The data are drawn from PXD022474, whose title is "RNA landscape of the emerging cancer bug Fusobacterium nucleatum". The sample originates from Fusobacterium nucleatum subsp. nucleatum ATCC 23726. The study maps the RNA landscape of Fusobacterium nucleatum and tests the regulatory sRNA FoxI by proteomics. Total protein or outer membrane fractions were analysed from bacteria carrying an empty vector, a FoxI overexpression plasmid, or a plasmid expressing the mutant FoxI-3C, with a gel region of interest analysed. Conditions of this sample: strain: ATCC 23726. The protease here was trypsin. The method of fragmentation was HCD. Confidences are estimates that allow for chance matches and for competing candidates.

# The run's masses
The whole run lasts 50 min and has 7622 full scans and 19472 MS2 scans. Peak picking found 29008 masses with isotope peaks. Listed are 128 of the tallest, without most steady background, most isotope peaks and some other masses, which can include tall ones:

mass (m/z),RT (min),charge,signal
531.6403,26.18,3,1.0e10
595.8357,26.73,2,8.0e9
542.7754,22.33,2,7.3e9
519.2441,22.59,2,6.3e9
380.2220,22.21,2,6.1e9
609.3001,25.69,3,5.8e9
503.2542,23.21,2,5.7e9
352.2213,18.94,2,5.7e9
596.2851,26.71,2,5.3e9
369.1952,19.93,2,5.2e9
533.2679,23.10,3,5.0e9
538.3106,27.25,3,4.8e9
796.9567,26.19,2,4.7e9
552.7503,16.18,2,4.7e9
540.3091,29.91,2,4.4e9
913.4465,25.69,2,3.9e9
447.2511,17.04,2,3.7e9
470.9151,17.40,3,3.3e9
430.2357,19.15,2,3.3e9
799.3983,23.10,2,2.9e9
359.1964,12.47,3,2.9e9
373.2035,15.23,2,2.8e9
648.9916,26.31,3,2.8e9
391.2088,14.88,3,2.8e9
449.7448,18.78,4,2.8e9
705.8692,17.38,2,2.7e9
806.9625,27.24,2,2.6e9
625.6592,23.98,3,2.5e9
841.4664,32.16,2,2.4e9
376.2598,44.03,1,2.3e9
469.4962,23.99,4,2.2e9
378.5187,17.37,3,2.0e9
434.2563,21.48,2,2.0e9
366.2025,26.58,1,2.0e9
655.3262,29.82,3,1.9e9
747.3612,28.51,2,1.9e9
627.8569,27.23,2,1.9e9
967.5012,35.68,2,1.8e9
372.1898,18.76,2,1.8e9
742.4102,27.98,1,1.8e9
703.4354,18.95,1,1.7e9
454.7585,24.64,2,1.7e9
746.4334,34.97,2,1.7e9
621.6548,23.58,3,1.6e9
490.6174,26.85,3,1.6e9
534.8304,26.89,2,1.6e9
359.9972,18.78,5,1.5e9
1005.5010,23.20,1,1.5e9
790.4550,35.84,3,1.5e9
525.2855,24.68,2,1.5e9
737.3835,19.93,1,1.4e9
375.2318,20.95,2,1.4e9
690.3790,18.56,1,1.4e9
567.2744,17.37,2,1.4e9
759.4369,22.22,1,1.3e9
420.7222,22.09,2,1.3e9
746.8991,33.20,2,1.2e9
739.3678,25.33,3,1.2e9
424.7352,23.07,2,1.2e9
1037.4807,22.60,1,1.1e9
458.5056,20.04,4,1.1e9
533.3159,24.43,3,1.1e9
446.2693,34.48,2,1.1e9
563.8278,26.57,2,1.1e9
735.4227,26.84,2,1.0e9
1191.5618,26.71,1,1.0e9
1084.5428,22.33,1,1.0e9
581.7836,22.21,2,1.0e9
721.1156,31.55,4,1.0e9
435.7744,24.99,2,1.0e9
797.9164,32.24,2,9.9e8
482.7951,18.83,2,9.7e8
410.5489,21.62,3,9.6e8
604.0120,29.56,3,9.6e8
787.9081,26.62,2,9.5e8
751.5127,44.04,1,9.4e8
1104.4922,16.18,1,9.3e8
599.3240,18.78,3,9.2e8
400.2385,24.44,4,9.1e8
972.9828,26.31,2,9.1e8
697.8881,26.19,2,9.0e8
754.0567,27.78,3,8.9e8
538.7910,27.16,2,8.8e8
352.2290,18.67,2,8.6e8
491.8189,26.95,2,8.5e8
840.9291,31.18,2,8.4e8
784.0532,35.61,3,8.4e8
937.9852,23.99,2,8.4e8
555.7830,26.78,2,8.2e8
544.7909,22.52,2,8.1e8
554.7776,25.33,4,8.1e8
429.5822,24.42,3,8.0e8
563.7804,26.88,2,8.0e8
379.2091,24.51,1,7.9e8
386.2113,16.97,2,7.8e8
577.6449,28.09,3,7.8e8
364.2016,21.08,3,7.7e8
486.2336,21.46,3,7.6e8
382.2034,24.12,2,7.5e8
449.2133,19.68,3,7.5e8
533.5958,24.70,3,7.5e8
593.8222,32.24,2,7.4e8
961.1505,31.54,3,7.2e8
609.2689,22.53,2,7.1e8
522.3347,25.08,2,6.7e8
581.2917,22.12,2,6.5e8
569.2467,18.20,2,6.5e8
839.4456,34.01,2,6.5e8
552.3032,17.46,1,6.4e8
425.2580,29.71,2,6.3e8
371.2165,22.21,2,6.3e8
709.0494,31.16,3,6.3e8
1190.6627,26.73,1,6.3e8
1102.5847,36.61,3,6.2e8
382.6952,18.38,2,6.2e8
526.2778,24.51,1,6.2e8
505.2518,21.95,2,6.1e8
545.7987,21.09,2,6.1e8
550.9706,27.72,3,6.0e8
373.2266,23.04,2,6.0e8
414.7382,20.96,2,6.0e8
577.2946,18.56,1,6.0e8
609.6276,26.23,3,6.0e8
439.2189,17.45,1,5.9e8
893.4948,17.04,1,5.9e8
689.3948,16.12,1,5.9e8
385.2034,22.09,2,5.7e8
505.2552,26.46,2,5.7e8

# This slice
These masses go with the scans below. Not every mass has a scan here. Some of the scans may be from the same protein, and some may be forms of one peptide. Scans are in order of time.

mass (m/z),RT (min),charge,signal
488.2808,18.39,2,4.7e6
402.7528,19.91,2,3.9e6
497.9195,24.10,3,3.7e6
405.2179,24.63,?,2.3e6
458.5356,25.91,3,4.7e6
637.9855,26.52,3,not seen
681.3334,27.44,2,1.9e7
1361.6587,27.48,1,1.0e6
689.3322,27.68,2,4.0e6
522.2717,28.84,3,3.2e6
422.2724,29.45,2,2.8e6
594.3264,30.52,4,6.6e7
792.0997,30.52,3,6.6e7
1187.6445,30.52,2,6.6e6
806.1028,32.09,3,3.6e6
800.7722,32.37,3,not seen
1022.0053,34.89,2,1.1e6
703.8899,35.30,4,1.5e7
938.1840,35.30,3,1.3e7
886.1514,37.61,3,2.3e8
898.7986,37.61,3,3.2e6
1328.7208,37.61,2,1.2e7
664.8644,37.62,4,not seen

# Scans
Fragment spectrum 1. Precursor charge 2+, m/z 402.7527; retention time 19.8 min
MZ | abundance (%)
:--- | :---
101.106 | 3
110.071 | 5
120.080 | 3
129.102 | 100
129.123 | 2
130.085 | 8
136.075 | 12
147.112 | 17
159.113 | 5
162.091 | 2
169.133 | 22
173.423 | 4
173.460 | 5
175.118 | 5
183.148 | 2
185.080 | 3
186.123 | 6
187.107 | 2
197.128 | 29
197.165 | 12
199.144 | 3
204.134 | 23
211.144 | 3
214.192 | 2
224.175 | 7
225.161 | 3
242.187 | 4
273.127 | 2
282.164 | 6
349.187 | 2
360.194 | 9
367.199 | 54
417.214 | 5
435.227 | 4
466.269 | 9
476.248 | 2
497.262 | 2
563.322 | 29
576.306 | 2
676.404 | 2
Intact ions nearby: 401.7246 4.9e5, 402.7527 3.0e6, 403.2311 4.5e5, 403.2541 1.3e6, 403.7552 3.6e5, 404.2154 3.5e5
Fragment matches: 129.102 y(1)-H2O | 367.199 y(3) | 563.322 y(5) | 197.128 internal-PV | 204.134 y(2) | 169.133 internal-PV-CO | 147.112 y(1) | 136.075 immonium Y | 360.194 internal-PVY | 466.269 y(4) | 130.085 y(1)-NH3 | 224.175 b(2)-H2O | 282.164 y(5)++ | 186.123 y(2)-H2O | 417.214 internal-PVYG | 242.187 b(2) | 225.161 b(2)-NH3 | 101.106 a(1) | 211.144 b(4)-NH3++ | 214.192 a(2) | 676.404 y(6) | 349.187 y(3)-H2O | 187.107 y(2)-NH3
Candidate peptides:
* KLPVYGK (0.99)

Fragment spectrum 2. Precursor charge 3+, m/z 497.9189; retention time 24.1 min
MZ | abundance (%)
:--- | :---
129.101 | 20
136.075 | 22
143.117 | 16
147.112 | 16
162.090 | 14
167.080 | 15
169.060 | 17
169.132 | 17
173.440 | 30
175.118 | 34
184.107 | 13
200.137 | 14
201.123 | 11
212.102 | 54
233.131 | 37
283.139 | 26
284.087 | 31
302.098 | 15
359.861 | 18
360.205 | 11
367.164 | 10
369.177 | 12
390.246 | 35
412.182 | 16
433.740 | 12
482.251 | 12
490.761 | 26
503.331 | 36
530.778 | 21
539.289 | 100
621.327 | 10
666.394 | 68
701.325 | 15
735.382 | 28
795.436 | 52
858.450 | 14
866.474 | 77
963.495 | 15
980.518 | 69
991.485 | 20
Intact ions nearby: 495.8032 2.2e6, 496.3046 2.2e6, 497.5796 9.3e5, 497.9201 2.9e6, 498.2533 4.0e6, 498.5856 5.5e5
Fragment matches: 539.289 y(9)++ | 866.474 y(7) | 980.518 y(8) | 666.394 y(5) | 212.102 internal-PN | 795.436 y(6) | 503.331 y(4) | 390.246 y(3) | 175.118 y(1) | 284.087 b(3)-H2O | 283.139 internal-PNA | 490.761 y(8)++ | 136.075 immonium Y | 530.778 y(9)-NH3++ | 169.060 b(2)-H2O | 412.182 internal-PNAE | 963.495 y(8)-NH3 | 302.098 b(3) | 184.107 internal-PN-CO | 482.251 y(8)-NH3++ | 433.740 y(7)++ | 201.123 internal-LS
Candidate peptides:
* EGDLPNAEYLSKR (0.99)

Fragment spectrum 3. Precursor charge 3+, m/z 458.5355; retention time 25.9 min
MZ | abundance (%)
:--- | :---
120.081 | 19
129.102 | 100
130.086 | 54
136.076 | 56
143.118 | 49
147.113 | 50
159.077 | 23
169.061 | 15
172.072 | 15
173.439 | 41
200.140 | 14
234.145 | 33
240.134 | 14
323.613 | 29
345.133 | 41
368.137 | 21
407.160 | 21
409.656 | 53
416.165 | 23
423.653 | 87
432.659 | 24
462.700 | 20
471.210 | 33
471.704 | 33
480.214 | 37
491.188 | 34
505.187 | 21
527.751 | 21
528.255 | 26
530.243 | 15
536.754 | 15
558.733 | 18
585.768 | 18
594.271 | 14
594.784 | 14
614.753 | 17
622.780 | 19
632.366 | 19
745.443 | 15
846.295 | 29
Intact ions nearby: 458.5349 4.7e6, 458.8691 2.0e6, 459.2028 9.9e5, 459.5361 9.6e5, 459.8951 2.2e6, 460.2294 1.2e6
Fragment matches: no ion series assigned
Candidate peptides: unknown

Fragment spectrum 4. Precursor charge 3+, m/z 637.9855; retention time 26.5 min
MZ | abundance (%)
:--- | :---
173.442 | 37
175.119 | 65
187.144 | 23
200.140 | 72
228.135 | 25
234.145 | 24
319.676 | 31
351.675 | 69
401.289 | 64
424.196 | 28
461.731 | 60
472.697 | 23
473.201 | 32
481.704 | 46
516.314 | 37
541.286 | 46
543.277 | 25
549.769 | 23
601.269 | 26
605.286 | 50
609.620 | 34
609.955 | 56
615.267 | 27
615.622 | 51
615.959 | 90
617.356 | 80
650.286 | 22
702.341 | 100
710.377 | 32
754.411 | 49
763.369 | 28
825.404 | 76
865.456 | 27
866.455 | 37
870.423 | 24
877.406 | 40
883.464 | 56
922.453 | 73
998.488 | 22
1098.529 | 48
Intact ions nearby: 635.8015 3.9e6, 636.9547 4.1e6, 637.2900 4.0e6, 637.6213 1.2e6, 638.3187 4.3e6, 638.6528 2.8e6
Fragment matches: 825.404 y(7) | 922.453 y(8) | 200.140 a(2) | 461.731 y(8)++ | 877.406 b(8) | 710.377 y(6) | 228.135 b(2) | 234.145 y(2)
Candidate peptides:
* NLGYKEGDLPN(deam)AEYLSK (0.85)
* none of these (0.15)

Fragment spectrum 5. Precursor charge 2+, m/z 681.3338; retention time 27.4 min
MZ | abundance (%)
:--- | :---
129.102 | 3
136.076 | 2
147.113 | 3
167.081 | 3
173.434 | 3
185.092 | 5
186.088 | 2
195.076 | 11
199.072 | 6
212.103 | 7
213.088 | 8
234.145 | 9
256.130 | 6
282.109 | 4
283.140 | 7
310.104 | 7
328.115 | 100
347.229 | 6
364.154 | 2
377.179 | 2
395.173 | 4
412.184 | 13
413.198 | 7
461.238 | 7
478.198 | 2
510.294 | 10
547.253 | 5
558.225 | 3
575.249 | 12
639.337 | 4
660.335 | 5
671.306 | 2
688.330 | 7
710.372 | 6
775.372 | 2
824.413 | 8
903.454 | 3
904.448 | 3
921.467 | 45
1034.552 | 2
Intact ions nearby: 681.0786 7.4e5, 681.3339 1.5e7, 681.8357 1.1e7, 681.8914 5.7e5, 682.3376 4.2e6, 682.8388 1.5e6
Fragment matches: 328.115 b(3) | 921.467 y(8) | 412.184 internal-PNAE | 575.249 internal-PNAEY | 195.076 b(2)-H2O | 510.294 y(4) | 234.145 y(2) | 824.413 y(7) | 213.088 b(2) | 283.140 internal-PNA | 688.330 internal-PNAEYL | 461.238 y(8)++ | 212.103 internal-PN | 310.104 b(3)-H2O | 710.372 y(6) | 347.229 y(3) | 185.092 a(2) | 639.337 y(5) | 147.113 y(1) | 904.448 y(8)-NH3 | 129.102 y(1)-H2O | 903.454 y(8)-H2O | 1034.552 y(9) | 186.088 internal-NA | 136.076 immonium Y
Candidate peptides:
* (+26)-EGDLPNAEYLSK (0.85)
* none of these (0.15)

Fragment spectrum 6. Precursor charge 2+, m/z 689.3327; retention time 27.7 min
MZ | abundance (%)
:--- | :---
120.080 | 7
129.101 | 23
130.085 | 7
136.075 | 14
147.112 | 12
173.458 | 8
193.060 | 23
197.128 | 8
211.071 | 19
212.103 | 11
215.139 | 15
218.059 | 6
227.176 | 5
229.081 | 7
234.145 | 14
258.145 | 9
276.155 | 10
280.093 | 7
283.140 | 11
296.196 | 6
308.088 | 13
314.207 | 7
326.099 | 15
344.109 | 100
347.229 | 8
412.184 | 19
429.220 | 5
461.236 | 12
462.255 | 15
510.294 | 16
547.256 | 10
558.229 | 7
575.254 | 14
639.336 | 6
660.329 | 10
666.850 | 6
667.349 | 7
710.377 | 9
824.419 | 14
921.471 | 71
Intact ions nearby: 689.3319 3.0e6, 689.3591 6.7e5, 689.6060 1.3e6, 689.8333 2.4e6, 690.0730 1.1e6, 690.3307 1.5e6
Against scan 5, this peptide measures about 16.00 Da heavier. Recurring here: that scan's y(2), y(3), y(4), y(5), y(6), y(7), y(8) and y(8)++. Shifted by that mass: that scan's b(2) to 229.081, b(3) to 344.109.
Fragment matches: 344.109 b(3) | 921.471 y(8) | 129.101 y(1)-H2O | 412.184 internal-PNAE | 211.071 b(2)-H2O | 510.294 y(4) | 326.099 b(3)-H2O | 824.419 y(7) | 234.145 y(2) | 136.075 immonium Y | 461.236 y(8)++ | 147.112 y(1) | 283.140 internal-PNA | 212.103 internal-PN | 710.377 y(6) | 347.229 y(3) | 130.085 y(1)-NH3 | 229.081 b(2) | 639.336 y(5)
Candidate peptides:
* (ac)-EGDLPNAEYLSK (0.75)
* none of these (0.25)

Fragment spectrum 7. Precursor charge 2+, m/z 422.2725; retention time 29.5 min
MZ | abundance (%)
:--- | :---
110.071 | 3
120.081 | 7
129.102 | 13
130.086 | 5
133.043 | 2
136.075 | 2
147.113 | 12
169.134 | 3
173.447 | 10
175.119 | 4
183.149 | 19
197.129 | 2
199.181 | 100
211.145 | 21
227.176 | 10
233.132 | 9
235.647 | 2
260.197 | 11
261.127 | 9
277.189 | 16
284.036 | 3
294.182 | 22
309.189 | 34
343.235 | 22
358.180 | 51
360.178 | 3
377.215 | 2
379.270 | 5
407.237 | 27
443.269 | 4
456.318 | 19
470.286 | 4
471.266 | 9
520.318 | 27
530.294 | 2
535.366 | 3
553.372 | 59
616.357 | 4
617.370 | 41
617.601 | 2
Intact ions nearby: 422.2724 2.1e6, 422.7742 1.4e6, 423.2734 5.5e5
Fragment matches: 199.181 a(2) | 553.372 y(5)-CH4SO | 358.180 internal-PLM(ox) | 617.370 y(5) | 309.189 y(5)++ | 520.318 y(4) | 407.237 y(3) | 343.235 y(3)-CH4SO | 211.145 internal-IP | 456.318 y(4)-CH4SO | 183.149 internal-IP-CO | 277.189 y(5)-CH4SO++ | 129.102 y(1)-H2O | 147.113 y(1) | 260.197 y(2) | 227.176 b(2) | 233.132 internal-LM(ox)-CO | 261.127 internal-LM(ox) | 471.266 internal-IPLM(ox) | 130.086 y(1)-NH3
Candidate peptides:
* LIPLM(ox)IK (0.95)

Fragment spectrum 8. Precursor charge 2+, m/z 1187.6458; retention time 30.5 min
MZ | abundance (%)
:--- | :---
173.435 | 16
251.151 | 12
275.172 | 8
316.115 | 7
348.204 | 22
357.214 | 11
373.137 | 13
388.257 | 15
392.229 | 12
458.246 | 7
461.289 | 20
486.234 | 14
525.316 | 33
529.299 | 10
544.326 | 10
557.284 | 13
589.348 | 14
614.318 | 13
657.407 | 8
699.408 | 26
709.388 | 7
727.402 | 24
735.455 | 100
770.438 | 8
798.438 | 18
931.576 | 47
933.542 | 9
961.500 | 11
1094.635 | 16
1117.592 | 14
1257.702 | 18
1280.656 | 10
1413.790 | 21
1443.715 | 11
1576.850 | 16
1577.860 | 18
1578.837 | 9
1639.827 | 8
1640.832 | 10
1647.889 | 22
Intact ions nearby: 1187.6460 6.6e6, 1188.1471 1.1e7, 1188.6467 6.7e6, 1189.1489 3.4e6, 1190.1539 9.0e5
Fragment matches: 735.455 y(6) | 931.576 y(8) | 525.316 y(4) | 699.408 a(7) | 727.402 b(7) | 1647.889 y(14) | 348.204 internal-PLH | 1413.790 y(12) | 461.289 internal-PLHL | 1577.860 y(13) iso1 | 798.438 b(8) | 1257.702 y(10) | 1576.850 y(13) | 1094.635 y(9) | 388.257 y(3) | 589.348 internal-PLHLQ | 1117.592 b(11) | 614.318 b(6) | 373.137 internal-DEAG | 251.151 internal-LH | 961.500 b(9) | 1443.715 b(13) | 357.214 b(3) | 1280.656 b(12) | 544.326 internal-PVPLH | 1640.832 b(15) iso1 | 770.438 a(8) | 1639.827 b(15) | 275.172 y(2) | 657.407 internal-PVPLHL | 709.388 b(7)-H2O | 316.115 internal-DEA
Candidate peptides:
* KLDEAGIAYGVYYPVPLHLQK (0.99)

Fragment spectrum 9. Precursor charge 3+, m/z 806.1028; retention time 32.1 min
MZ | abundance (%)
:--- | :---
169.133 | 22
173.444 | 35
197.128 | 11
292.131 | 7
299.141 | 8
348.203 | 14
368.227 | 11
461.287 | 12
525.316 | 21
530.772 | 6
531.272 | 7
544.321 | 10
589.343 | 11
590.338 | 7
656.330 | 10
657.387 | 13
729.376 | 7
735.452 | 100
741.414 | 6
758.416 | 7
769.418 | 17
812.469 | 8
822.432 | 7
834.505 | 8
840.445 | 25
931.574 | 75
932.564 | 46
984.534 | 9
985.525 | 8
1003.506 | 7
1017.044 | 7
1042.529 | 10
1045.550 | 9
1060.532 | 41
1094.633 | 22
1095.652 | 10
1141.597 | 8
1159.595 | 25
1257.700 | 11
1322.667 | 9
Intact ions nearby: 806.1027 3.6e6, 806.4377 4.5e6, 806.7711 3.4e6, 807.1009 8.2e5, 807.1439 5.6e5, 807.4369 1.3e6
Fragment matches: 735.452 y(6) | 931.574 y(8) | 1060.532 b(10) | 840.445 b(8) | 1159.595 b(11) | 1094.633 y(9) | 169.133 internal-PV-CO | 525.316 y(4) | 769.418 b(7) | 348.203 internal-PLH | 461.287 internal-PLHL | 589.343 internal-PLHLQ | 1257.700 y(10) | 368.227 y(6)++ | 197.128 internal-PV | 656.330 b(6) | 544.321 internal-PVPLH | 1042.529 b(10)-H2O | 1322.667 b(12) | 1141.597 b(11)-H2O | 834.505 y(7) | 292.131 internal-AYG | 822.432 b(8)-H2O | 1003.506 b(9) | 531.272 b(10)++ iso1 | 530.772 b(10)++ | 741.414 a(7)
Candidate peptides:
* (ac)-KLDEAGIAYGVYYPVPLHLQK (0.35)
* none of these (0.65)

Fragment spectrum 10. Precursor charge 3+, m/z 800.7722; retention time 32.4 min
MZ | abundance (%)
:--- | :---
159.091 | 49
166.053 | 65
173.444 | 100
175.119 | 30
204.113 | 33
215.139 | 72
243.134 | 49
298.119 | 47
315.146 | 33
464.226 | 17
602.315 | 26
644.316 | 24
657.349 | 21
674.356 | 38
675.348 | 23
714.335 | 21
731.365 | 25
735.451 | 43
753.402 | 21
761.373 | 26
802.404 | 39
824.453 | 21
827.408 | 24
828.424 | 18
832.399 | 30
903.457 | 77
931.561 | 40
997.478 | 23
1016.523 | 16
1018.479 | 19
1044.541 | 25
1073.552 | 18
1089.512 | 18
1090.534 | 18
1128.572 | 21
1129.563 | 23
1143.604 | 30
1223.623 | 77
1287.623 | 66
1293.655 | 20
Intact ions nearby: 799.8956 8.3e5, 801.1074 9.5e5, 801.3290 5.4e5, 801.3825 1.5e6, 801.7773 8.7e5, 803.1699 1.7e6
Fragment matches: no ion series assigned
Candidate peptides: unassigned

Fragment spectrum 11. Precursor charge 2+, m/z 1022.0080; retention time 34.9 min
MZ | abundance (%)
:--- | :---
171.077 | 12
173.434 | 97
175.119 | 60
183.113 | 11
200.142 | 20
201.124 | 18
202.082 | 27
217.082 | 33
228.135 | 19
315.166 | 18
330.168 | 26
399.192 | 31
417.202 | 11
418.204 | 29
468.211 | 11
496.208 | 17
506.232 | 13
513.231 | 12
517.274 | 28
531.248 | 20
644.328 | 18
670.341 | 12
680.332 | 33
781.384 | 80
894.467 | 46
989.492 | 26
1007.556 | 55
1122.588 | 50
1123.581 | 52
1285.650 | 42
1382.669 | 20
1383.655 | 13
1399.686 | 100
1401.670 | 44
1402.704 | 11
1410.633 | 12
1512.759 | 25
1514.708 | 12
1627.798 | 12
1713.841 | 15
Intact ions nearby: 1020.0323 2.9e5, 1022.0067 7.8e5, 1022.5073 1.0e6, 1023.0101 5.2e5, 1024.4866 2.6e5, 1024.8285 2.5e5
Fragment matches: 1399.686 y(11) | 781.384 y(6) | 175.119 y(1) | 1007.556 y(8) | 1122.588 y(9) | 894.467 y(7) | 1285.650 y(10) | 680.332 y(5) | 217.082 b(2) | 399.192 b(4)-H2O | 418.204 y(3) | 517.274 y(4) | 202.082 internal-SN | 330.168 b(3) | 1512.759 y(12) | 200.142 internal-NI-CO | 1382.669 y(11)-NH3 | 531.248 b(5) | 228.135 internal-NI | 201.124 internal-IS | 315.166 internal-ISN | 644.328 b(6) | 1713.841 y(14) | 513.231 b(5)-H2O | 183.113 internal-IS-H2O | 417.202 b(4)
Candidate peptides:
* TDISNINYDLITYVQDR (0.99)

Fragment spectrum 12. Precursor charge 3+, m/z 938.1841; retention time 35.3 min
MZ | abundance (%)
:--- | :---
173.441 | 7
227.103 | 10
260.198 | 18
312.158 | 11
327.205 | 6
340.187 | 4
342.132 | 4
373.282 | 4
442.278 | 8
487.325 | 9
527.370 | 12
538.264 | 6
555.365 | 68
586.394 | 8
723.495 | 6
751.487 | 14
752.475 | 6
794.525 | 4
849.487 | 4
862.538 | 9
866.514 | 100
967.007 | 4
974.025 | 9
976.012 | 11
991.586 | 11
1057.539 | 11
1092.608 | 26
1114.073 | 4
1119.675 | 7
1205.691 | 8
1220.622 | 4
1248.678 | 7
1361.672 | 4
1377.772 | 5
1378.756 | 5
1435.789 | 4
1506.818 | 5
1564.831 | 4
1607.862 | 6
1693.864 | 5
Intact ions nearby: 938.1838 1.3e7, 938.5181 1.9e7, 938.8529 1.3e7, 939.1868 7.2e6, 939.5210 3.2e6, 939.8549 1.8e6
Fragment matches: 866.514 b(8) | 555.365 b(5) | 1092.608 b(10) | 260.198 y(2) | 751.487 b(7) | 527.370 a(5) | 976.012 b(17)++ | 991.586 y(8) | 312.158 internal-PVD | 1057.539 b(18)++ | 227.103 internal-PE | 974.025 y(16)++ | 487.325 y(4) | 862.538 y(7) | 1205.691 b(11) | 442.278 b(4) | 586.394 y(5) | 1119.675 y(9) | 1607.862 y(13) | 327.205 internal-IVN | 1377.772 y(11) | 1693.864 b(15) | 1506.818 y(12) | 1435.789 b(13) | 340.187 internal-PEL | 373.282 y(3) | 1220.622 b(21)++ | 849.487 b(8)-NH3 | 1564.831 b(14) | 967.007 b(17)-H2O++ | 342.132 internal-DPE | 1114.073 b(19)++
Candidate peptides:
* RTLAIPVDPELTEEEKEYIVNILK (0.99)

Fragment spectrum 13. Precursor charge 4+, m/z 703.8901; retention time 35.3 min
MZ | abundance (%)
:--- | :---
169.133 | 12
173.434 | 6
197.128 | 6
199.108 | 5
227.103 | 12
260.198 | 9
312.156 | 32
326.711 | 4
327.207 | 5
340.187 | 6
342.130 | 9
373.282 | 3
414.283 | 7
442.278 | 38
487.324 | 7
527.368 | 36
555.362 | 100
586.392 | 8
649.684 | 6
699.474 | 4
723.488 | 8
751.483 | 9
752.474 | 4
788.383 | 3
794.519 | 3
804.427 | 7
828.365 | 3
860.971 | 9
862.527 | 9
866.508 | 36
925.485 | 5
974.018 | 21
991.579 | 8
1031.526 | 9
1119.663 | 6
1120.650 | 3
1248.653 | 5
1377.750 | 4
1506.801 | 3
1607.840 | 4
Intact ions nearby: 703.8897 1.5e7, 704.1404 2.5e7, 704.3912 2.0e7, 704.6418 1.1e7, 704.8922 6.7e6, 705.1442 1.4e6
Same neutral mass as scan 12, in a different charge state and at about the same time. Recurring here: scan 12's y(5), y(7), y(8), y(9), y(11), y(12), y(13) and y(16)++.
Fragment matches: 555.362 b(5) | 442.278 b(4) | 866.508 b(8) | 527.368 a(5) | 312.156 internal-PVD | 974.018 y(16)++ | 169.133 internal-PV-CO | 227.103 internal-PE | 751.483 b(7) | 1031.526 y(17)++ | 260.198 y(2) | 860.971 y(14)++ | 862.527 y(7) | 342.130 internal-DPE | 991.579 y(8) | 723.488 a(7) | 586.392 y(5) | 487.324 y(4) | 804.427 y(13)++ | 414.283 a(4) | 197.128 internal-PV | 340.187 internal-PEL | 649.684 y(16)+++ | 1119.663 y(9) | 925.485 y(15)++ | 199.108 internal-PE-CO | 1607.840 y(13) | 326.711 b(6)++ | 699.474 y(6) | 1377.750 y(11) | 373.282 y(3) | 1506.801 y(12)
Candidate peptides:
* RTLAIPVDPELTEEEKEYIVNILK (0.99)

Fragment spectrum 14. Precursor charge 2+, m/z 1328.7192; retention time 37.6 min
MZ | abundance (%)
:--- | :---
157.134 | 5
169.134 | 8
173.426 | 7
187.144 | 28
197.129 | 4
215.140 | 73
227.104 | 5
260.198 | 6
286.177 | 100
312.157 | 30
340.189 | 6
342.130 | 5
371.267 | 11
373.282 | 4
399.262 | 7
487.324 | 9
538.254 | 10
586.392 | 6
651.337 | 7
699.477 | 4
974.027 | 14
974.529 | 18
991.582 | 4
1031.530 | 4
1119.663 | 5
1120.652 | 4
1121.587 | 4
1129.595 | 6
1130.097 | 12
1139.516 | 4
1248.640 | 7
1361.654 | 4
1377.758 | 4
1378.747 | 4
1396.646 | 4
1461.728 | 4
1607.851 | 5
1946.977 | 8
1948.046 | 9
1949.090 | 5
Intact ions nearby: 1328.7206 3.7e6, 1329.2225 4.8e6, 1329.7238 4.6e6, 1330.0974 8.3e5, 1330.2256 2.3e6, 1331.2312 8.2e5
Relative to scan 12, the neutral mass is about 156.11 Da lighter. Shared peaks include that scan's y(3), y(4), y(5), y(8), y(9), y(11), y(13) and y(16)++. Shifted by that mass: that scan's b(4) to 286.177 (b(3) here), b(5) to 399.262 (b(4) here).
Fragment matches: 286.177 b(3) | 215.140 b(2) | 312.157 internal-PVD | 187.144 a(2) | 974.529 y(16)++ iso1 | 974.027 y(16)++ | 1130.097 y(19)++ iso1 | 371.267 a(4) | 538.254 internal-PVDPE | 487.324 y(4) | 651.337 internal-PVDPEL | 399.262 b(4) | 260.198 y(2) | 1129.595 y(19)++ | 586.392 y(5) | 340.189 internal-PEL | 1607.851 y(13) | 227.104 internal-PE | 1119.663 y(9) | 342.130 internal-DPE | 197.129 b(2)-H2O | 991.582 y(8) | 373.282 y(3) | 1031.530 y(17)++ | 1377.758 y(11) | 699.477 y(6)
Candidate peptides:
* TLAIPVDPELTEEEKEYIVNILK (0.99)

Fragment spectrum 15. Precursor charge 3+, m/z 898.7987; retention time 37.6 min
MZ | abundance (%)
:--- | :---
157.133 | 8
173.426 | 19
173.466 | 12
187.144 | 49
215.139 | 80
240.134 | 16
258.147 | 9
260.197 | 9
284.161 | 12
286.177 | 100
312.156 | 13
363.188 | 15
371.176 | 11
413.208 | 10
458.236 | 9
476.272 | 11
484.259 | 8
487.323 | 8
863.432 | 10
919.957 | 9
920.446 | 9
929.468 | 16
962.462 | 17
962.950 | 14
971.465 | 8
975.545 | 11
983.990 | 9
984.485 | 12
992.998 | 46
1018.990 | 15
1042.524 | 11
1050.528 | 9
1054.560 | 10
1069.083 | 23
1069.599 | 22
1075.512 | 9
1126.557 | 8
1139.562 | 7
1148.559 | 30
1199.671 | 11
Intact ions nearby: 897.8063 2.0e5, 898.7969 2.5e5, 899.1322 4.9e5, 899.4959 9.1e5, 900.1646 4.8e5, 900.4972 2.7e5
Fragment matches: 286.177 b(3) | 215.139 b(2) | 187.144 y(3)++ | 992.998 y(16)++ | 1148.559 y(19)++ | 240.134 internal-EK-H2O | 312.156 internal-PVD | 984.485 y(16)-NH3++ | 258.147 internal-EK | 260.197 y(2) | 983.990 y(16)-H2O++ | 487.323 y(4) | 1139.562 y(19)-H2O++
Candidate peptides:
* TLAIPVDPELTEEEKEYIVNILK with a potassium ion in place of a proton (+37.956 Da) (unlocalised) (0.40)
* none of these (0.60)

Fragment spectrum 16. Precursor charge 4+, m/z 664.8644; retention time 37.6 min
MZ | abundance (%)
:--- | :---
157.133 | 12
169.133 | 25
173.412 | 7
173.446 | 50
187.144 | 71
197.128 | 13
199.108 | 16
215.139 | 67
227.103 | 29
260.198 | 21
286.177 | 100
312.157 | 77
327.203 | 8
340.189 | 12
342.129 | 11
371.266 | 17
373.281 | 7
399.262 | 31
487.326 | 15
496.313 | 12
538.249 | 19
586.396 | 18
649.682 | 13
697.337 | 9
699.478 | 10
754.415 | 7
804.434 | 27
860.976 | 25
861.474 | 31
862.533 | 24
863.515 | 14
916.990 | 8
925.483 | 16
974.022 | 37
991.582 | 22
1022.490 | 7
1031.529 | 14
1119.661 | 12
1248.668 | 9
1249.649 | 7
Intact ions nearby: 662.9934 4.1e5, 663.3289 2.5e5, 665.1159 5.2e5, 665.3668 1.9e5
Same neutral mass as scan 14, in a different charge state and at about the same time. Shared peaks include that scan's y(3), y(4), y(5), y(6), y(8), y(9), y(16)++ and y(17)++.
Fragment matches: 286.177 b(3) | 312.157 internal-PVD | 187.144 y(3)++ | 215.139 b(2) | 974.022 y(16)++ | 861.474 y(14)++ iso1 | 399.262 b(4) | 227.103 internal-PE | 804.434 y(13)++ | 860.976 y(14)++ | 862.533 y(7) | 991.582 y(8) | 260.198 y(2) | 538.249 internal-PVDPE | 586.396 y(5) | 371.266 a(4) | 925.483 y(15)++ | 199.108 internal-PE-CO | 487.326 y(4) | 1031.529 y(17)++ | 197.128 b(2)-H2O | 649.682 y(16)+++ | 340.189 internal-PEL | 496.313 b(5) | 1119.661 y(9) | 342.129 internal-DPE | 699.478 y(6) | 916.990 y(15)-NH3++ | 327.203 internal-IVN | 373.281 y(3)
Candidate peptides:
* TLAIPVDPELTEEEKEYIVNILK (0.99)

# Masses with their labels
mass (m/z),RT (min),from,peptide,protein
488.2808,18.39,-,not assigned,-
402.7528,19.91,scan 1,KLPVYGK,rfbB
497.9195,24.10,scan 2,EGDLPNAEYLSKR,degT
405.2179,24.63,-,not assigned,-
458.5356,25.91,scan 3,not assigned,-
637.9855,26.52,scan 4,NLGYKEGDLPN(deam)AEYLSK,degT
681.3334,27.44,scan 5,(+26)-EGDLPNAEYLSK,degT
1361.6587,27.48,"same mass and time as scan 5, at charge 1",(+26)-EGDLPNAEYLSK,degT
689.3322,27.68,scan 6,(ac)-EGDLPNAEYLSK (uncertain),"degT, if the peptide is right"
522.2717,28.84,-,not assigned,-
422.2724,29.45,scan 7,LIPLM(ox)IK,rfbB
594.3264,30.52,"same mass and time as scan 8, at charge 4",KLDEAGIAYGVYYPVPLHLQK,degT
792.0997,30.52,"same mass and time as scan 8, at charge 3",KLDEAGIAYGVYYPVPLHLQK,degT
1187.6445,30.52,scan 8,KLDEAGIAYGVYYPVPLHLQK,degT
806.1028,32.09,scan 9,(ac)-KLDEAGIAYGVYYPVPLHLQK (only a guess),"degT, if the peptide is right"
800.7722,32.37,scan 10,not assigned,-
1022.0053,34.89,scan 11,TDISNINYDLITYVQDR,rfbB
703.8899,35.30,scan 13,RTLAIPVDPELTEEEKEYIVNILK,degT
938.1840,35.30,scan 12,RTLAIPVDPELTEEEKEYIVNILK,degT
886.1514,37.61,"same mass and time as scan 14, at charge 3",TLAIPVDPELTEEEKEYIVNILK,degT
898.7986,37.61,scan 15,"TLAIPVDPELTEEEKEYIVNILK, carrying a potassium ion in place of a proton (+37.956 Da) at an undetermined site (only a guess)","degT, if the peptide is right"
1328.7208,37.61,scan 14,TLAIPVDPELTEEEKEYIVNILK,degT
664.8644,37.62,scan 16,TLAIPVDPELTEEEKEYIVNILK,degT

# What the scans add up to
- Scans 1, 7 and 11: 3 peptides of dTDP-glucose 4,6-dehydratase (rfbB, D5RFF1). These scans cover residues 235-241, 248-254 and 321-337 of its 400 residues.
- Scans 2, 4, 5, 8, 12, 13, 14 and 16: 6 peptides of DegT/DnrJ/EryC1/StrS aminotransferase family protein (degT, D5RFH1). These scans cover residues 335-355 and 359-399 of its 402 residues. Scans 6, 9 and 15 may belong here too.